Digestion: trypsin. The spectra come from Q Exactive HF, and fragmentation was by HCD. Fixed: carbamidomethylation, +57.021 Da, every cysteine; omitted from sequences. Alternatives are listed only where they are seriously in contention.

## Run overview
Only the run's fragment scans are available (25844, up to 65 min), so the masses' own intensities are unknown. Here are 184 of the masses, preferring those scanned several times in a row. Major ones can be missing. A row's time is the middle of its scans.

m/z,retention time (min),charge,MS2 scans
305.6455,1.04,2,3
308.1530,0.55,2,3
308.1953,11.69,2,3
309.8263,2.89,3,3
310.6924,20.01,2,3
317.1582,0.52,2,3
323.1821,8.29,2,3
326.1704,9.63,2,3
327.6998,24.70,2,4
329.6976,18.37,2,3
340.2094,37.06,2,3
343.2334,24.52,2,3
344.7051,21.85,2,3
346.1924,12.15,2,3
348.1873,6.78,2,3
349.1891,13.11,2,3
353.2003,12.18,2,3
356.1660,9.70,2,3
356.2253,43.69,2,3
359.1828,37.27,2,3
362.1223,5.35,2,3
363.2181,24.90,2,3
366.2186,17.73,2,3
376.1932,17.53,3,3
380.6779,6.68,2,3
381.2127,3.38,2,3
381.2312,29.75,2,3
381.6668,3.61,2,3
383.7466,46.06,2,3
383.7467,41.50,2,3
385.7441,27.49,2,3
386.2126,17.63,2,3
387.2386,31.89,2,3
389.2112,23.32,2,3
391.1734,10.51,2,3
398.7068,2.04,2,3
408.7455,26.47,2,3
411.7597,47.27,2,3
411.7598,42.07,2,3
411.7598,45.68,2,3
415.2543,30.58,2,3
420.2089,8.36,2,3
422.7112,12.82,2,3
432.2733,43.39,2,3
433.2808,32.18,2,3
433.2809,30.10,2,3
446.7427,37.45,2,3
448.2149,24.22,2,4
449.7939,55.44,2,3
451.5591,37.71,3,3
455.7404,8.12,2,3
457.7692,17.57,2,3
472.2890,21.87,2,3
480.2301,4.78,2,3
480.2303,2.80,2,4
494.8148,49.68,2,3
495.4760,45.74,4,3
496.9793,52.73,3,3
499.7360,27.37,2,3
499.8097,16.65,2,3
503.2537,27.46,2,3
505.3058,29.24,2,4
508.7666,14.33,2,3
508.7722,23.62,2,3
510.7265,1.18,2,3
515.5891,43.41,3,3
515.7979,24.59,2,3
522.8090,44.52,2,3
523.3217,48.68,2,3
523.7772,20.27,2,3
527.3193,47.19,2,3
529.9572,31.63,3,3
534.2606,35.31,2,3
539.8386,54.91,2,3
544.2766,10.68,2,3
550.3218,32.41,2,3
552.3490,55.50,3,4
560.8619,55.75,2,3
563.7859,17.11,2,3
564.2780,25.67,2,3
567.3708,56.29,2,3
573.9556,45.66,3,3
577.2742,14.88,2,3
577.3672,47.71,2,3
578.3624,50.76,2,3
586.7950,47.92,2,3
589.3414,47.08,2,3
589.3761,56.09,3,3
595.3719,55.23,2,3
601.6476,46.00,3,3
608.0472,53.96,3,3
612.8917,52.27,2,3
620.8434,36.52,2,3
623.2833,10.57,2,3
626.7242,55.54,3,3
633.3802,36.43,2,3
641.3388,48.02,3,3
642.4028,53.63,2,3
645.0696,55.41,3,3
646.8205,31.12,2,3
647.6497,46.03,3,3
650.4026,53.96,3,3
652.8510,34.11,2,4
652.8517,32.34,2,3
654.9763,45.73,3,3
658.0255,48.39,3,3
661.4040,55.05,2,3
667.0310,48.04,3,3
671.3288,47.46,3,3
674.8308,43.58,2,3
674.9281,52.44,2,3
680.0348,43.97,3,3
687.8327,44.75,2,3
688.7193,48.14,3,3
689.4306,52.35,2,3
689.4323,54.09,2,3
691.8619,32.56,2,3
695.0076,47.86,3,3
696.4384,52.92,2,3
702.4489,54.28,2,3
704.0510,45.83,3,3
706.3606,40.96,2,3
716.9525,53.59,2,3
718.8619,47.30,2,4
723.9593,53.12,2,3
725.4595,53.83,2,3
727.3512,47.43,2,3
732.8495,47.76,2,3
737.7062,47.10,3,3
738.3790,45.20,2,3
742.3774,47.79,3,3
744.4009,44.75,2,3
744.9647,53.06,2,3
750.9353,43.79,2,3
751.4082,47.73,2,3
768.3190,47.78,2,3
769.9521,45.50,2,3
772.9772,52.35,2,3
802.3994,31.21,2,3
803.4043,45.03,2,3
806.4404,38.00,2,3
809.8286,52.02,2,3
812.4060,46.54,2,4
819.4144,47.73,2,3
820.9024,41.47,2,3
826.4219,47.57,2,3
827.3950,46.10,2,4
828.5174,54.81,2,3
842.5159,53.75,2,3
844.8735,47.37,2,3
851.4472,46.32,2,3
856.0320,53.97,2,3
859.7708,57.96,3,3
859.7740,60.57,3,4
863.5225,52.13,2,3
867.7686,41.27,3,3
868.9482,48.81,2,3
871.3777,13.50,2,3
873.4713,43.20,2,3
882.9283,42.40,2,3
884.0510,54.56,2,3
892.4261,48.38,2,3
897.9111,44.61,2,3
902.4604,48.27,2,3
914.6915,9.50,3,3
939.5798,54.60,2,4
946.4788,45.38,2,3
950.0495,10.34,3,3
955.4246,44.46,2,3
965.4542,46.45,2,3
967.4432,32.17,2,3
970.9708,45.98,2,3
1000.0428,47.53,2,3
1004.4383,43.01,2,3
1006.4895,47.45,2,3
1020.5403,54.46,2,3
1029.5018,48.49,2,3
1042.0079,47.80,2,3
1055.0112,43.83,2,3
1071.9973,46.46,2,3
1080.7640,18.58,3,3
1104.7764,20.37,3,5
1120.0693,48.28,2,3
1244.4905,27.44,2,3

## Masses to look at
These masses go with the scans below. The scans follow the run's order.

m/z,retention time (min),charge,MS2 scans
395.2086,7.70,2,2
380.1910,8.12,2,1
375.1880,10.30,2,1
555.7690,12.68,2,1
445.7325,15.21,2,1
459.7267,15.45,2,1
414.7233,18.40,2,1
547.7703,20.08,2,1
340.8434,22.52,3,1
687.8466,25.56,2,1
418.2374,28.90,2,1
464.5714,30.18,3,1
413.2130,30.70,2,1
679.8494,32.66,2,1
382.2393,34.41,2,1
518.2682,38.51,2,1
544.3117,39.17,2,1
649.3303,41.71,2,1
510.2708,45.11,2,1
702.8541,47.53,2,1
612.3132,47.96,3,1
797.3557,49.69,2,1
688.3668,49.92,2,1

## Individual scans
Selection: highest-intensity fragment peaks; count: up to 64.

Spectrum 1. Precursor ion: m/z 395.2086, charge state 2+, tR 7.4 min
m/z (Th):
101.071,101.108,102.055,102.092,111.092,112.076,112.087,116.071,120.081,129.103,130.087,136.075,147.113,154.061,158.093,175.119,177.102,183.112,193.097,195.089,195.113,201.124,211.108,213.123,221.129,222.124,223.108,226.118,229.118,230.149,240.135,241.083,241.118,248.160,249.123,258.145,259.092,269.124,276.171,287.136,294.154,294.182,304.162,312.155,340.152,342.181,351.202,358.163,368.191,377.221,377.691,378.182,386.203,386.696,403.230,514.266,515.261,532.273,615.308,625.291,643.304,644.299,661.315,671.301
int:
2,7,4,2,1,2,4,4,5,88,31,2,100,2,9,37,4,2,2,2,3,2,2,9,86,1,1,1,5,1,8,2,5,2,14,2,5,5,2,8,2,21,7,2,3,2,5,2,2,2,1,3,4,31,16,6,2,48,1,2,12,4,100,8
Fragment assignments: no assignments
Best match: no confident match

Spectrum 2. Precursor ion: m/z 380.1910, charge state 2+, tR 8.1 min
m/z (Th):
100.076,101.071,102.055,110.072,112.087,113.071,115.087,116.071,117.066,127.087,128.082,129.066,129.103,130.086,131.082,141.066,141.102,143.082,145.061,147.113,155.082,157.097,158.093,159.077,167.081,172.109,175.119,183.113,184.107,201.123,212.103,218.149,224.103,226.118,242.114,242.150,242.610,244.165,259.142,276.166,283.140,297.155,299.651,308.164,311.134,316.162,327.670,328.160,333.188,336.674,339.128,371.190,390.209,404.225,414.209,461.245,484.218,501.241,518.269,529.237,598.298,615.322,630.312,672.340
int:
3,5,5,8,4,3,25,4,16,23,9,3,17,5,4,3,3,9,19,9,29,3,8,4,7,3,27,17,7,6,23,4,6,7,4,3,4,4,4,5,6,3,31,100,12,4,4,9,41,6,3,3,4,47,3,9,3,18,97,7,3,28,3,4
Fragment assignments: y(1) +R (175.119), y(2) +T (276.166), y(3) +G (333.188), y(4) +A (404.225), y(5) +N (518.269), y(6) +P (615.322), y(6)++ (308.164), y(7) +G (672.340), y(7)++ (336.674), b(2) +SG (145.061), b(3) +P (242.114), b(6) +NAG (484.218), y(1)-NH3 (158.093), y(2)-NH3 (259.142), y(3)-NH3 (316.162), y(5)-NH3 (501.241), y(6)-NH3 (598.298), y(6)-NH3++ (299.651), y(7)-H2O++ (327.670), y(7)-NH3++ (328.160), b(3)-H2O (224.103), b(4)-NH3 (339.128), a(2) (117.066), internal AG-CO (101.071), internal GP-CO (127.087), internal AG (129.066), internal GT-CO (131.082), internal GT-H2O (141.066), internal GP (155.082), internal GT (159.077), internal PN-CO (184.107), internal PN (212.103), internal PNA (283.140), immonium R-NH3 (112.087)
Best match: SGPNAGTR
ID confidence: almost certain

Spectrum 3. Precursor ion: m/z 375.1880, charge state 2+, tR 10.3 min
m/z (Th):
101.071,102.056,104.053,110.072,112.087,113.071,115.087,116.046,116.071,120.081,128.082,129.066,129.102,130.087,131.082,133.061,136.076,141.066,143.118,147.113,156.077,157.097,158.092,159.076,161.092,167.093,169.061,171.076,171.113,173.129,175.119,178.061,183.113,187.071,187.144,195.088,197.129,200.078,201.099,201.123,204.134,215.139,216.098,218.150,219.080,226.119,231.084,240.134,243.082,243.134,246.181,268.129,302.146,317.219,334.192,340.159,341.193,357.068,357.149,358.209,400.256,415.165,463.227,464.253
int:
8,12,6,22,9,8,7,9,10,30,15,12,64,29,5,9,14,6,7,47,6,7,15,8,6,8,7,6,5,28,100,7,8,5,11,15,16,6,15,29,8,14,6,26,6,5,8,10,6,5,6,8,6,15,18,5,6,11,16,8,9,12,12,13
Fragment assignments: no assignments
Best match: not identified

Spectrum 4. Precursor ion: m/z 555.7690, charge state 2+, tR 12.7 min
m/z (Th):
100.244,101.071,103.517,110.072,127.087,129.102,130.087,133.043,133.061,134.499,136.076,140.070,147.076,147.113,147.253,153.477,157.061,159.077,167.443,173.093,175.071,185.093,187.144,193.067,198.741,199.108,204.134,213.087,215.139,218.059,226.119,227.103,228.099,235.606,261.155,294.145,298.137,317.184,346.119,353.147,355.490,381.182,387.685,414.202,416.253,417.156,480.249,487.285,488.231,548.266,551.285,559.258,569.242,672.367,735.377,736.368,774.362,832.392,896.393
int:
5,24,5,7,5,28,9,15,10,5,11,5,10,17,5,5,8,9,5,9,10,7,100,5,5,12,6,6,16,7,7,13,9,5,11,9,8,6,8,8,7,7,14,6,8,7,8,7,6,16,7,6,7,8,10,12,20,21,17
Fragment assignments: y(1) +K (147.113), y(2) +M(+15.99) (294.145), y(3) +S (381.182), y(4) +V (480.249), y(5) +A (551.285), y(7) +GQ (736.368), y(8) +C (896.393), b(2) +TI (215.139), y(1)-H2O (129.102), y(1)-NH3 (130.087), y(3)-CH4SO (317.184), y(4)-CH4SO (416.253), y(5)-CH4SO (487.285), y(7)-CH4SO (672.367), a(2) (187.144), internal CGQ (346.119), internal CGQA (417.156), immonium Q (101.071), immonium C(cam) (133.043)
Best match: TICGQAVSM(+15.99)K
ID confidence: almost certain

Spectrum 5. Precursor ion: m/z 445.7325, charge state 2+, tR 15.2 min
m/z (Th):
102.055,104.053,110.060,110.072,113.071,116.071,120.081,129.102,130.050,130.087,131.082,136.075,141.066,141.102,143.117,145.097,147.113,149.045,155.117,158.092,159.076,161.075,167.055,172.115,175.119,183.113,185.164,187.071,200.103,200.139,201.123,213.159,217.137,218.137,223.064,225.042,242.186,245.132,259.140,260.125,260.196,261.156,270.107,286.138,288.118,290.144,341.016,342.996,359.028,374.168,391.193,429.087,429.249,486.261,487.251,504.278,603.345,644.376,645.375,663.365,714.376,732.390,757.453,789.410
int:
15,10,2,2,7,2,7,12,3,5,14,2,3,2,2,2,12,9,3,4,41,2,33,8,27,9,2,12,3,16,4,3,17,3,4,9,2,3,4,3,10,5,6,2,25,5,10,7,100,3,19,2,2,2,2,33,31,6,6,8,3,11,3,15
Fragment assignments: y(1) +R (175.119), y(2) +D (290.144), y(3) +T (391.193), y(4) +L (504.278), y(5) +V (603.345), y(6) +E (732.390), y(7) +G (789.410), b(2) +TG (159.076), b(3) +E (288.118), y(1)-NH3 (158.092), y(3)-NH3 (374.168), y(4)-NH3 (487.251), y(6)-H2O (714.376), b(2)-H2O (141.066), b(3)-H2O (270.107), a(2) (131.082), a(3) (260.125), internal GEV (286.138), immonium E (102.055)
Best match: TGEVLTDR
ID confidence: almost certain

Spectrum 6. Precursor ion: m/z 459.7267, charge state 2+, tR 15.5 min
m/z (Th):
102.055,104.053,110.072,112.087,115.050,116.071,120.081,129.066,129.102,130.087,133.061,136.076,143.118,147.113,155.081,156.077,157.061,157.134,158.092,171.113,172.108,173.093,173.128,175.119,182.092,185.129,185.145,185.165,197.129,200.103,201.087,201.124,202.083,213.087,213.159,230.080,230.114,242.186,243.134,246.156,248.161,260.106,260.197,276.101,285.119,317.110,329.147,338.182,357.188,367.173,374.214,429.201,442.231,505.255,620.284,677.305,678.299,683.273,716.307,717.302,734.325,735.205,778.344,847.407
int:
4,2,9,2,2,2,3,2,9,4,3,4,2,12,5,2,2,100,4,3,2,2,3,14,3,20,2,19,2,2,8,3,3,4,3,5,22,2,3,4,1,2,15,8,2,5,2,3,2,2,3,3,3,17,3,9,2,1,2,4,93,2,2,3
Fragment assignments: y(1) +R (175.119), y(2) +A (246.156), y(3) +Q (374.214), y(4) +M (505.255), y(5) +D (620.284), y(6) +G (677.305), y(7) +G (734.325), y(8) +L (847.407), b(2) +AL (185.129), y(1)-NH3 (158.092), y(3)-NH3 (357.188), y(7)-H2O (716.307), y(7)-NH3 (717.302), a(2) (157.134), internal GG (115.050), internal LG-CO (143.118), internal LG (171.113), internal QA-CO (172.108), internal QA (200.103), internal MQ (260.106), immonium M (104.053), immonium R-NH3 (112.087)
Best match: ALGGDMQAR
ID confidence: almost certain

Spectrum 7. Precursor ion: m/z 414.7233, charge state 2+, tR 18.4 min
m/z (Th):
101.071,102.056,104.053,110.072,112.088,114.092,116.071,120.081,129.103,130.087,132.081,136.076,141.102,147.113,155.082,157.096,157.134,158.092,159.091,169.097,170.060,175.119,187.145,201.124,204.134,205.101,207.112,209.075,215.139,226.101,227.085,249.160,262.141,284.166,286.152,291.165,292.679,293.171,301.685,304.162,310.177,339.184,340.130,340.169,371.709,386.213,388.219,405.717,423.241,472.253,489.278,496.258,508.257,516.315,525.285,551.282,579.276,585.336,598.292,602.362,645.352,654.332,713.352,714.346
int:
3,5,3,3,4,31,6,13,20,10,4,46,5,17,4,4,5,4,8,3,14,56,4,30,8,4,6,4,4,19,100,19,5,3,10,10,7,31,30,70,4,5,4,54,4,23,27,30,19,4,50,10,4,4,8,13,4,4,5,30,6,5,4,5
Fragment assignments: y(1) +K (147.113), y(2) +G (204.134), y(3) +S (291.165), y(4) +P (388.219), y(5) +Y (551.282), y(6) +Y (714.346), y(1)-H2O (129.103), y(1)-NH3 (130.087), a(2) (249.160), immonium Y (136.076)
Best match: IYYPSGK isolated at M+1
ID confidence: highly likely

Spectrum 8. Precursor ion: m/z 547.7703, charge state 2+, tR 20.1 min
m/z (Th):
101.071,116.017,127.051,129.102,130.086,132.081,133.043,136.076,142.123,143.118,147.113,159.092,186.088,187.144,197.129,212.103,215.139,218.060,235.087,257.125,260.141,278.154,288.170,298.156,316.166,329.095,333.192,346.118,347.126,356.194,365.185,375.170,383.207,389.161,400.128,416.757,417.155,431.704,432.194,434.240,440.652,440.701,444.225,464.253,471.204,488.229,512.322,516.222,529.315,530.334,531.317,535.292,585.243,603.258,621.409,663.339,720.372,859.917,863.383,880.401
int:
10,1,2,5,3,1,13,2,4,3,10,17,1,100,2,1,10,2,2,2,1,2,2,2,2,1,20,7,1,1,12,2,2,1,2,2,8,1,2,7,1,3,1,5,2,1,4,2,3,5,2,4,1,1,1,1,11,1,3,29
Compared with scan 4, this peptide measures about 16.00 Da lighter. The peaks in common include that scan's b(2) and y(1). Moved by the same mass: scan 4's y(2) to 278.154, y(3) to 365.185, y(4) to 464.253, y(5) to 535.292, y(7) to 720.372.
Fragment assignments: y(1) +K (147.113), y(2) +M (278.154), y(3) +S (365.185), y(4) +V (464.253), y(5) +A (535.292), y(7) +GQ (720.372), y(8) +C (880.401), y(8)++ (440.701), b(2) +TI (215.139), b(3) +C (375.170), b(4) +G (432.194), y(1)-H2O (129.102), y(1)-NH3 (130.086), y(2)-H2O (260.141), y(8)-NH3 (863.383), y(8)-H2O++ (431.704), b(2)-H2O (197.129), a(2) (187.144), internal GQ (186.088), internal CG (218.060), internal GQA (257.125), internal CGQ (346.118), internal GQAV (356.194), internal CGQA (417.155), immonium Q (101.071), immonium C(cam) (133.043)
Best match: TICGQAVSMK
ID confidence: almost certain

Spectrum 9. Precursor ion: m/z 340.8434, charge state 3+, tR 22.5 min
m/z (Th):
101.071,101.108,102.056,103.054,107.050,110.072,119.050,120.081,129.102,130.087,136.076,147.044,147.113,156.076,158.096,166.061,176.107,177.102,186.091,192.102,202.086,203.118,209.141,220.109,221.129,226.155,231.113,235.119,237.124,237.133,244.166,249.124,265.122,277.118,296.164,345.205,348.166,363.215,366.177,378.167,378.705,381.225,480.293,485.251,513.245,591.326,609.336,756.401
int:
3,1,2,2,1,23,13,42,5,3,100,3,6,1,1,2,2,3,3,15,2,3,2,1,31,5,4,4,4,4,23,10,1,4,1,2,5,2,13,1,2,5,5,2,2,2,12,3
Fragment assignments: y(1) +K (147.113), y(2) +P (244.166), y(3) +H (381.225), y(4) +V (480.293), y(5) +E (609.336), y(6) +F (756.401), y(6)++ (378.705), y(1)-H2O (129.102), y(1)-NH3 (130.087), y(2)-H2O (226.155), y(3)-H2O (363.215), y(5)-H2O (591.326), y(5)-H2O++ (296.164), a(2) (237.124), internal VH-CO (209.141), internal TF-CO (221.129), internal TF-H2O (231.113), internal HP (235.119), internal VH (237.133), internal TF (249.124), internal FE (277.118), internal EVH-H2O (348.166), internal EVH (366.177), internal TFE (378.167), internal FEVH (513.245), immonium K (101.108), immonium E (102.056), immonium H (110.072), immonium F (120.081), immonium Y (136.076)
Best match: YTFEVHPK
ID confidence: almost certain

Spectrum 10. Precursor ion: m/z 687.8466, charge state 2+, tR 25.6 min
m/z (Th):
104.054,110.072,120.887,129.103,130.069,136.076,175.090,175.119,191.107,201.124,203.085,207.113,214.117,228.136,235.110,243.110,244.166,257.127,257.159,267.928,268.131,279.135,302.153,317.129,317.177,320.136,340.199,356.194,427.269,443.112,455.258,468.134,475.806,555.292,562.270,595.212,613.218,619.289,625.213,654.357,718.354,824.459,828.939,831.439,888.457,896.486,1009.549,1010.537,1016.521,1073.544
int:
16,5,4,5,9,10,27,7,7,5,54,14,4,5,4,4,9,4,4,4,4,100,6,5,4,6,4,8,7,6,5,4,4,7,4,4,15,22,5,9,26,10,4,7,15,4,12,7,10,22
Fragment assignments: y(2) +PK (244.166), y(5) +GM(+15.99)N (562.270), y(6) +G (619.289), y(7) +V (718.354), y(8) +I (831.439), y(9) +G (888.457), y(11) +GA (1016.521), y(12) +G (1073.544), b(2) +MA (203.085), b(3) +V (302.153), y(1)-H2O (129.103), y(3)-H2O (340.199), y(6)-CH4SO (555.292), y(7)-CH4SO (654.357), y(9)-CH4SO (824.459), y(12)-CH4SO (1009.549), a(2) (175.090), internal VGG (214.117), internal AVG (228.136), internal GGAG (243.110), immonium M (104.054)
Best match: MAVGGAGIVGGM(+15.99)NPK
ID confidence: almost certain

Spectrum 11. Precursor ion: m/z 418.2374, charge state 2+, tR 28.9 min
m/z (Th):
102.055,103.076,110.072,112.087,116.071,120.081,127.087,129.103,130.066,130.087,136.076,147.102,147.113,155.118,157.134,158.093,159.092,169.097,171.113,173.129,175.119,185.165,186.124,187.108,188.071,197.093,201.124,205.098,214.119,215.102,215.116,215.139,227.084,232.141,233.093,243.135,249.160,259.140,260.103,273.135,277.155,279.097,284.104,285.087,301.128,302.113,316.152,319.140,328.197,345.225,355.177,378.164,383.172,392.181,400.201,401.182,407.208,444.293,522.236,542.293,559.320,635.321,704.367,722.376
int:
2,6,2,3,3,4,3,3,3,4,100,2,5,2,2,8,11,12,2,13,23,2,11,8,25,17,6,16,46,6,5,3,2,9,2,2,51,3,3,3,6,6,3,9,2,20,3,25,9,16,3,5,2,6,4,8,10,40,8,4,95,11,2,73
Fragment assignments: y(1) +R (175.119), y(2) +G (232.141), y(3) +I (345.225), y(4) +V (444.293), y(5) +D (559.320), y(6) +Y (722.376), b(2) +IY (277.155), b(3) +D (392.181), y(1)-NH3 (158.093), y(2)-NH3 (215.116), y(3)-NH3 (328.197), y(5)-NH3 (542.293), y(6)-H2O (704.367), a(2) (249.160), internal IG (171.113), internal DV-CO (187.108), internal DV (215.102), internal YD (279.097), internal YDV (378.164), immonium R-NH3 (112.087), immonium Y (136.076)
Best match: IYDVIGR
ID confidence: almost certain

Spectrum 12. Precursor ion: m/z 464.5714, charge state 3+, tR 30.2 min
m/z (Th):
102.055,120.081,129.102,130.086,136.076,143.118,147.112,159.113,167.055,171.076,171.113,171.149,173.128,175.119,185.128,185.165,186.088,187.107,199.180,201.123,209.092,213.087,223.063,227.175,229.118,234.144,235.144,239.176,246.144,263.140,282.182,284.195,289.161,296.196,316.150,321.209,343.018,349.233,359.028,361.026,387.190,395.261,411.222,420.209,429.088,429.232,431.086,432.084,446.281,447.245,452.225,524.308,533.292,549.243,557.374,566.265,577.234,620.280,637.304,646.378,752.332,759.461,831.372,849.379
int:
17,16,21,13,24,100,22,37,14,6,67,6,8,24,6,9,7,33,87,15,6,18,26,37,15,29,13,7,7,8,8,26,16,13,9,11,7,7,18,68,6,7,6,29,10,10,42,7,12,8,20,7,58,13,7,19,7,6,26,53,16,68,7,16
Fragment assignments: y(1) +R (175.119), y(2) +N (289.161), y(3) +Y (452.225), y(4) +N (566.265), y(5) +A (637.304), y(6) +D (752.332), y(7) +P (849.379), b(2) +LL (227.175), y(4)-NH3 (549.243), y(5)-NH3 (620.280), y(7)-H2O (831.372), b(3)-H2O (296.196), b(4)-H2O (395.261), b(5)-H2O (524.308), a(2) (199.180), internal SVE (316.150), internal LSVE (429.232), immonium E (102.055), immonium Y (136.076)
Best match: LLSVEPDANYNR isolated at M+1
ID confidence: almost certain

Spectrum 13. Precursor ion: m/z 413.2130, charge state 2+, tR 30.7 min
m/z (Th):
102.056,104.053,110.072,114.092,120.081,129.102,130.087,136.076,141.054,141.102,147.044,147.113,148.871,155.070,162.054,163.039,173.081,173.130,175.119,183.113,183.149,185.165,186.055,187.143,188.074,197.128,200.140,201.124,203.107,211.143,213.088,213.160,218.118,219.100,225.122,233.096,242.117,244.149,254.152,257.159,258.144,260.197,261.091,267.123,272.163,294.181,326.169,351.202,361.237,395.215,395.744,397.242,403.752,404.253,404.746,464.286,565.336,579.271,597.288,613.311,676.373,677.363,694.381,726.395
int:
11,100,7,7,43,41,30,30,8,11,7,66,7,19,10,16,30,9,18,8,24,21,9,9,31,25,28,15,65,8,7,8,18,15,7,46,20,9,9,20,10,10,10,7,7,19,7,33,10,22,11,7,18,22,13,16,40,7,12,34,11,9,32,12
Fragment assignments: y(1) +K (147.113), y(2) +F (294.181), y(3) +G (351.202), y(4) +L (464.286), y(5) +T (565.336), y(6) +E (694.381), b(2) +ME (261.091), y(1)-H2O (129.102), y(1)-NH3 (130.087), y(6)-H2O (676.373), a(2) (233.096), internal TLG-H2O (254.152), internal TLG (272.163), immonium E (102.056), immonium M (104.053), immonium F (120.081)
Best match: METLGFK
ID confidence: almost certain

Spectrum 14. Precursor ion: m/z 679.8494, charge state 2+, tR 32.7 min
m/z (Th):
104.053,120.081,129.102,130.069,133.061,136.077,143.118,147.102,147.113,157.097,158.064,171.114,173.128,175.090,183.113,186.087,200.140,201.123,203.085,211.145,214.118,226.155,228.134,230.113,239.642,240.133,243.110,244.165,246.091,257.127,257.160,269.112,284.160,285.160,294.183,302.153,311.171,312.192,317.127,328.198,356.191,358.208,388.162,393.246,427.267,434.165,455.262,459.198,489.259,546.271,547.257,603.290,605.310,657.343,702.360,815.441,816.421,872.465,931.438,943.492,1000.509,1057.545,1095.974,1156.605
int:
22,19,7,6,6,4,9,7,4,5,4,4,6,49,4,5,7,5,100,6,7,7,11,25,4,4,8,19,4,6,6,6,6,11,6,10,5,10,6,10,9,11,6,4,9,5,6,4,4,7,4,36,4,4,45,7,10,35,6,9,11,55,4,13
Compared with scan 10, the neutral mass is about 15.99 Da lighter. Shared peaks include that scan's b(2), b(3) and y(2). Moved by the same mass: that scan's y(5) to 546.271, y(6) to 603.290, y(7) to 702.360, y(8) to 815.441, y(9) to 872.465.
Fragment assignments: y(1) +K (147.113), y(2) +P (244.165), y(3) +N (358.208), y(5) +GM (546.271), y(6) +G (603.290), y(7) +V (702.360), y(8) +I (815.441), y(9) +G (872.465), y(12) +GGA (1057.545), y(13) +V (1156.605), b(2) +MA (203.085), b(3) +V (302.153), b(8) (657.343), y(1)-H2O (129.102), y(2)-H2O (226.155), a(2) (175.090), internal AV-CO (143.118), internal VG (157.097), internal AV (171.114), internal GGA (186.087), internal VGG (214.118), internal AVG (228.134), internal GGAG (243.110), internal MN (246.091), immonium M (104.053)
Best match: MAVGGAGIVGGMNPK
ID confidence: almost certain

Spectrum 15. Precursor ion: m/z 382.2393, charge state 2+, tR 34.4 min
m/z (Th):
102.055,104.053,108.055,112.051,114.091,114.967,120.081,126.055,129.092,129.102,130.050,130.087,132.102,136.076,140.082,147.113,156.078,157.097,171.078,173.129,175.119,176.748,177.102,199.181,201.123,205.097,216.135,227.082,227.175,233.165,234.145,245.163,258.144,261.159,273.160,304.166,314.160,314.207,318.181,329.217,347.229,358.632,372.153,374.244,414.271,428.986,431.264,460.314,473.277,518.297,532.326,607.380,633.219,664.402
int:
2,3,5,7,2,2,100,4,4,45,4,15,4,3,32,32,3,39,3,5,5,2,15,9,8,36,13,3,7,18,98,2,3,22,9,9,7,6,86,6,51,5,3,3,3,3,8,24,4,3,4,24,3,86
Fragment assignments: y(1) +K (147.113), y(2) +S (234.145), y(3) +I (347.229), y(4) +L (460.314), y(5) +F (607.380), y(6) +G (664.402), b(2) +VG (157.097), b(3) +F (304.166), y(1)-NH3 (130.087), y(2)-H2O (216.135), y(3)-H2O (329.217), a(2) (129.102), internal IS-CO (173.129), internal GF-CO (177.102), internal LI-CO (199.181), internal IS (201.123), internal GF (205.097), internal LI (227.175), internal FL-CO (233.165), internal FL (261.159), internal LIS (314.207), internal GFL (318.181), internal FLI (374.244), internal GFLI (431.264), immonium F (120.081)
Best match: VGFLISK
ID confidence: almost certain

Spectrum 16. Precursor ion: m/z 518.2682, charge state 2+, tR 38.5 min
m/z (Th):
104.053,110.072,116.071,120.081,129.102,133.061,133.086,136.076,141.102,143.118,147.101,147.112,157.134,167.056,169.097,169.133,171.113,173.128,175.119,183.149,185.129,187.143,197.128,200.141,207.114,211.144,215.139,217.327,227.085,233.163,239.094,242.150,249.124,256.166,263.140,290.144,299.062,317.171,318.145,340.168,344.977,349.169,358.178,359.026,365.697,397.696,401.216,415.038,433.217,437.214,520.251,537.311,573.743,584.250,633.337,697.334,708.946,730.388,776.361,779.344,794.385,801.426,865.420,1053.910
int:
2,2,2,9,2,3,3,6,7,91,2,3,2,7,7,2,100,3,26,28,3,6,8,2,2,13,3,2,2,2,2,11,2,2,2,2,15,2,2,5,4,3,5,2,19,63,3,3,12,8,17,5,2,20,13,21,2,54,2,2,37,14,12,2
Fragment assignments: y(1) +R (175.119), y(2) +D (290.144), y(3) +F (437.214), y(4) +M(+15.99) (584.250), y(5) +L (697.334), y(5)++ (349.169), y(6) +P (794.385), y(6)++ (397.696), y(7) +A (865.420), y(7)++ (433.217), b(2) +GL (171.113), b(3) +A (242.150), y(4)-CH4SO (520.251), y(5)-CH4SO (633.337), y(5)-CH4SO++ (317.171), y(5)-H2O++ (340.168), y(6)-CH4SO (730.388), y(6)-CH4SO++ (365.697), y(7)-CH4SO (801.426), y(7)-CH4SO++ (401.216), a(2) (143.118), internal AP-CO (141.102), internal LA-CO (157.134), internal AP (169.097), internal PL-CO (183.149), internal LA (185.129), internal PL (211.144), internal PLM(+15.99) (358.178), immonium M (104.053), immonium F (120.081)
Best match: GLAPLM(+15.99)FDR
ID confidence: almost certain

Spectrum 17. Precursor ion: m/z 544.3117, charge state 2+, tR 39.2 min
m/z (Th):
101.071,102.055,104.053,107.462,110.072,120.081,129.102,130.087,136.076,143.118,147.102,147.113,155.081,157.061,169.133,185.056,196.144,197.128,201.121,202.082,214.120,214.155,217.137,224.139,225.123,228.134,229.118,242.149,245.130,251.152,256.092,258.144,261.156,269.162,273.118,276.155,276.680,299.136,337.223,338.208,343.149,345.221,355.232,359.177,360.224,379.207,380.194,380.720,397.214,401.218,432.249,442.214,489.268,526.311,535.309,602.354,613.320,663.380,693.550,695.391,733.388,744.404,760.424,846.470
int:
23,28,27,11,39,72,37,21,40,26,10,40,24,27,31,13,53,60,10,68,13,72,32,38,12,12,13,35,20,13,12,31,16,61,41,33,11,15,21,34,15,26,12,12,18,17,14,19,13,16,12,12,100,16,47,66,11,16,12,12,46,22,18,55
Fragment assignments: y(1) +K (147.113), y(2) +E (276.155), y(4) +GV (432.249), y(5) +G (489.268), y(6) +I (602.354), y(7) +M (733.388), y(8) +L (846.470), b(2) +QL (242.149), b(3) +L (355.232), y(1)-H2O (129.102), y(1)-NH3 (130.087), y(2)-H2O (258.144), b(2)-H2O (224.139), b(2)-NH3 (225.123), b(3)-H2O (337.223), b(3)-NH3 (338.208), b(7)-H2O (695.391), a(1) (101.071), a(2) (214.155), prec-H2O++ (535.309), internal VE-CO (201.121), internal GGV (214.120), internal LM-CO (217.137), internal IGG (228.134), internal VE (229.118), internal LM (245.130), internal MIGG (359.177), immonium E (102.055), immonium M (104.053)
Best match: QLLMIGGVEK
ID confidence: almost certain

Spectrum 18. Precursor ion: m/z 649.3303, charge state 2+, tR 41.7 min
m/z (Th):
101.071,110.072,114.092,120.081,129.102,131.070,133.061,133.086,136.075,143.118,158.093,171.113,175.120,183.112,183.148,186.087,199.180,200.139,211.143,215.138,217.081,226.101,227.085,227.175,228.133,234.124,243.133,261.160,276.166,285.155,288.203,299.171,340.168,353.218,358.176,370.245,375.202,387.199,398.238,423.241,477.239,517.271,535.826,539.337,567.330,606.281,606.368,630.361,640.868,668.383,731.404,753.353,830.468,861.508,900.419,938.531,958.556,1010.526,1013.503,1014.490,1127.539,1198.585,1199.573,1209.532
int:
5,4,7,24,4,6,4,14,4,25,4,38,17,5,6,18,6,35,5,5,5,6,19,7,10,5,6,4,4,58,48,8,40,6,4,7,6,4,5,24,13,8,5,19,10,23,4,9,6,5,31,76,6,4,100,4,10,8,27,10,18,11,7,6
Fragment assignments: y(1) +R (175.120), y(2) +T (276.166), y(4) +NS (477.239), y(5) +E (606.281), y(6) +F (753.353), y(7) +F (900.419), y(8) +L (1013.503), y(9) +N (1127.539), y(10) +A (1198.585), b(2) +VA (171.113), b(3) +N (285.155), b(4) +L (398.238), y(1)-NH3 (158.093), a(2) (143.118), a(4) (370.245), internal AN (186.087), internal NL-CO (200.139), internal NL (228.133), internal LF (261.160), internal ANL (299.171), internal NLF (375.202), immonium F (120.081)
Best match: VANLFFENSTR
ID confidence: almost certain

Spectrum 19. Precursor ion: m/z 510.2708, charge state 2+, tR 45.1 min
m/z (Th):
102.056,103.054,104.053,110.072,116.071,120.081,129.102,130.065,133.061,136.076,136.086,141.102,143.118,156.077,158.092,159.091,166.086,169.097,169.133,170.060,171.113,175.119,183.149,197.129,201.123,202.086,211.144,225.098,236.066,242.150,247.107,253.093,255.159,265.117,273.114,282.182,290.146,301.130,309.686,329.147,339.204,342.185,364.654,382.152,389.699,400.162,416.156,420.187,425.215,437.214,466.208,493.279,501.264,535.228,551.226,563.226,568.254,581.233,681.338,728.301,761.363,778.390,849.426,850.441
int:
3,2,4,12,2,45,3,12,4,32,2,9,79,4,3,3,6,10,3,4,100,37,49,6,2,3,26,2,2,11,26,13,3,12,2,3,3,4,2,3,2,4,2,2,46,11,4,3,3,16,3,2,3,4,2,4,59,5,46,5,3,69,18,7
Compared with scan 16, this peptide measures about 15.99 Da lighter. Shared peaks include that scan's b(2), b(3), y(1), y(2) and y(3). Shifted by that mass, divided by the ion's charge: scan 16's y(4) to 568.254, y(5) to 681.338, y(6) to 778.390, y(6)++ to 389.699, y(7) to 849.426.
Fragment assignments: y(1) +R (175.119), y(2) +D (290.146), y(3) +F (437.214), y(4) +M (568.254), y(5) +L (681.338), y(6) +P (778.390), y(6)++ (389.699), y(7) +A (849.426), y(7)++ (425.215), b(2) +GL (171.113), b(3) +A (242.150), b(4) +P (339.204), y(1)-NH3 (158.092), y(3)-NH3 (420.187), y(4)-NH3 (551.226), y(6)-NH3 (761.363), a(2) (143.118), prec-H2O++ (501.264), internal AP-CO (141.102), internal AP (169.097), internal PL-CO (183.149), internal PL (211.144), internal LAP (282.182), internal PLM (342.185), immonium M (104.053), immonium F (120.081)
Best match: GLAPLMFDR
ID confidence: almost certain

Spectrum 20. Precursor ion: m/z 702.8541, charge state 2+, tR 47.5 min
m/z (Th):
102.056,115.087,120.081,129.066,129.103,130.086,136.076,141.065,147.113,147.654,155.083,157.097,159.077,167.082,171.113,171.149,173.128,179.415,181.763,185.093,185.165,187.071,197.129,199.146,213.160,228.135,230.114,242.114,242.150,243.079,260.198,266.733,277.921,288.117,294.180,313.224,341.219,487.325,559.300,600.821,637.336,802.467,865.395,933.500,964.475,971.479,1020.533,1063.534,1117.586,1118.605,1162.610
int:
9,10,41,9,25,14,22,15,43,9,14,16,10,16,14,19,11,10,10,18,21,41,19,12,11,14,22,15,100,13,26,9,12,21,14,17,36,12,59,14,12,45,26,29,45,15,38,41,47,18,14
Fragment assignments: y(1) +K (147.113), y(2) +L (260.198), y(4) +NI (487.325), y(7) +SLD (802.467), y(8) +M (933.500), y(9) +S (1020.533), y(10) +P (1117.586), y(10)++ (559.300), b(2) +AD (187.071), b(3) +T (288.117), y(1)-H2O (129.103), y(1)-NH3 (130.086), y(11)-H2O++ (600.821), a(2) (159.077)
Best match: ADTPSMSLDNILK
ID confidence: almost certain
Looks chimeric with: GALVVVNDLGGDFK (2+), giving b(2) (129.066), b(3) (242.150), y(2) (294.180), b(4) (341.219), y(9) (964.475), y(10) (1063.534), y(11) (1162.610)

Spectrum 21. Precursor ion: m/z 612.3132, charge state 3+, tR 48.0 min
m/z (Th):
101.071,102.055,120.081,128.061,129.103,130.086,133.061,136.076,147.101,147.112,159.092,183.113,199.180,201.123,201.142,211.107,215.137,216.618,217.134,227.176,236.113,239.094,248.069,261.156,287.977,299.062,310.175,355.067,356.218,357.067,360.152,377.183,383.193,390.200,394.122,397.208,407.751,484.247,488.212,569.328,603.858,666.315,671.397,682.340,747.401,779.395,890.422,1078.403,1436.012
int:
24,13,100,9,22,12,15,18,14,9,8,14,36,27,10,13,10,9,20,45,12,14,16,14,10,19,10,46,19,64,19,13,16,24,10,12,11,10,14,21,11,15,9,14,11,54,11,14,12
Fragment assignments: y(1) +K (147.112), y(2) +Y (310.175), y(3) +S (397.208), y(6) +GVE (682.340), y(7) +P (779.395), y(7)++ (390.200), b(2) +LL (227.176), b(3) +E (356.218), b(5) +VN (569.328), y(1)-H2O (129.103), y(1)-NH3 (130.086), y(8)-NH3 (890.422), a(2) (199.180), internal PGVE (383.193), internal PFDQ (488.212), immonium Q (101.071), immonium E (102.055), immonium F (120.081), immonium Y (136.076)
Best match: LLEVNPFDQPGVESYK
ID confidence: almost certain

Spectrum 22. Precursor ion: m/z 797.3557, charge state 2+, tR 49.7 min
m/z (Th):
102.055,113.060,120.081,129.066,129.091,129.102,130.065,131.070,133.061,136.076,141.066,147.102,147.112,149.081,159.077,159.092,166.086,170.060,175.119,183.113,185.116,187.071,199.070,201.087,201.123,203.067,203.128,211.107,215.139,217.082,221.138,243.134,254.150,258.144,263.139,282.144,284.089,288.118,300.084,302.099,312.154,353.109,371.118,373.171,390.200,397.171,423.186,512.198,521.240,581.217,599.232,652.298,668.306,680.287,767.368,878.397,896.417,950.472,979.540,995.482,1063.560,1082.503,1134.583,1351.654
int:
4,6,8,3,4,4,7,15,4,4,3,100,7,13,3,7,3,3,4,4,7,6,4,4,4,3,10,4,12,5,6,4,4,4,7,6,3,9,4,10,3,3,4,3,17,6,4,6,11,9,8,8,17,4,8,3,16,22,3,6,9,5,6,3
Fragment assignments: y(1) +K (147.112), y(3) +NE (390.200), y(4) +M (521.240), y(5) +F (668.306), y(6) +V (767.368), y(7) +E (896.417), y(8) +V (995.482), y(9) +S (1082.503), b(2) +(-17.03)-QV (211.107), b(3) +A (282.144), b(4) +D (397.171), b(5) +D (512.198), b(6) +S (599.232), y(1)-H2O (129.102), y(2)-H2O (258.144), y(3)-NH3 (373.171), y(7)-H2O (878.397), b(6)-H2O (581.217), b(7)-H2O (680.287), a(2) (183.113), a(3) (254.150), internal ADD (302.099), immonium E (102.055), immonium F (120.081)
Best match: (-17.03)-QVADDSVEVFMNEK
ID confidence: almost certain

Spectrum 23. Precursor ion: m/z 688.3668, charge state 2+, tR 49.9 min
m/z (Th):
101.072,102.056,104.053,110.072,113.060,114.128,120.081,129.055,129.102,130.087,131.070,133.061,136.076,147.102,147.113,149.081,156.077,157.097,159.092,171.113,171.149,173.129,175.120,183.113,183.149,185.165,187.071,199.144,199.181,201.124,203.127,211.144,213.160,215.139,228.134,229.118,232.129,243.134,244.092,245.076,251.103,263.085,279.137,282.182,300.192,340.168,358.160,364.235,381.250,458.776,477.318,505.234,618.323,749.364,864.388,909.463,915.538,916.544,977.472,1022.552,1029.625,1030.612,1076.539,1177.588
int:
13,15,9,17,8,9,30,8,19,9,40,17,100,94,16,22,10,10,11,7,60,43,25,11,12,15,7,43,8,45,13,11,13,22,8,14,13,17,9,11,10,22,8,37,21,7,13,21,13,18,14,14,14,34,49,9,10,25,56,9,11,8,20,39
Fragment assignments: y(1) +R (175.120), y(4) +TND (505.234), y(5) +I (618.323), y(6) +M (749.364), y(7) +D (864.388), y(8) +I (977.472), y(9) +V (1076.539), y(10) +T (1177.588), b(2) +VV (199.144), b(3) +T (300.192), b(3)-H2O (282.182), b(4)-H2O (381.250), a(2) (171.149), immonium M (104.053)
Best match: VVTVIDMITNDR
ID confidence: almost certain

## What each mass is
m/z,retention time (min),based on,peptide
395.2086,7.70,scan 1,unlabelled
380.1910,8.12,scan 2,SGPNAGTR
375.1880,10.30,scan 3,unlabelled
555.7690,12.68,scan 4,TICGQAVSM(+15.99)K
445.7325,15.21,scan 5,TGEVLTDR
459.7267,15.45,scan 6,ALGGDMQAR
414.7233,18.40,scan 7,IYYPSGK isolated at M+1
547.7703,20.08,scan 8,TICGQAVSMK
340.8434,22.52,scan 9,YTFEVHPK
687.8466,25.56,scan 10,MAVGGAGIVGGM(+15.99)NPK
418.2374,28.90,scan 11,IYDVIGR
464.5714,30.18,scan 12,LLSVEPDANYNR isolated at M+1
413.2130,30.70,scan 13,METLGFK
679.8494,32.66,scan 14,MAVGGAGIVGGMNPK
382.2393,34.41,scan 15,VGFLISK
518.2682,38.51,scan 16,GLAPLM(+15.99)FDR
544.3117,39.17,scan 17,QLLMIGGVEK
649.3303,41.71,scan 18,VANLFFENSTR
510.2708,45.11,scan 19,GLAPLMFDR
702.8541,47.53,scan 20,ADTPSMSLDNILK
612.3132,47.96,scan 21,LLEVNPFDQPGVESYK
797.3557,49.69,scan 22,(-17.03)-QVADDSVEVFMNEK
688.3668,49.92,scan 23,VVTVIDMITNDR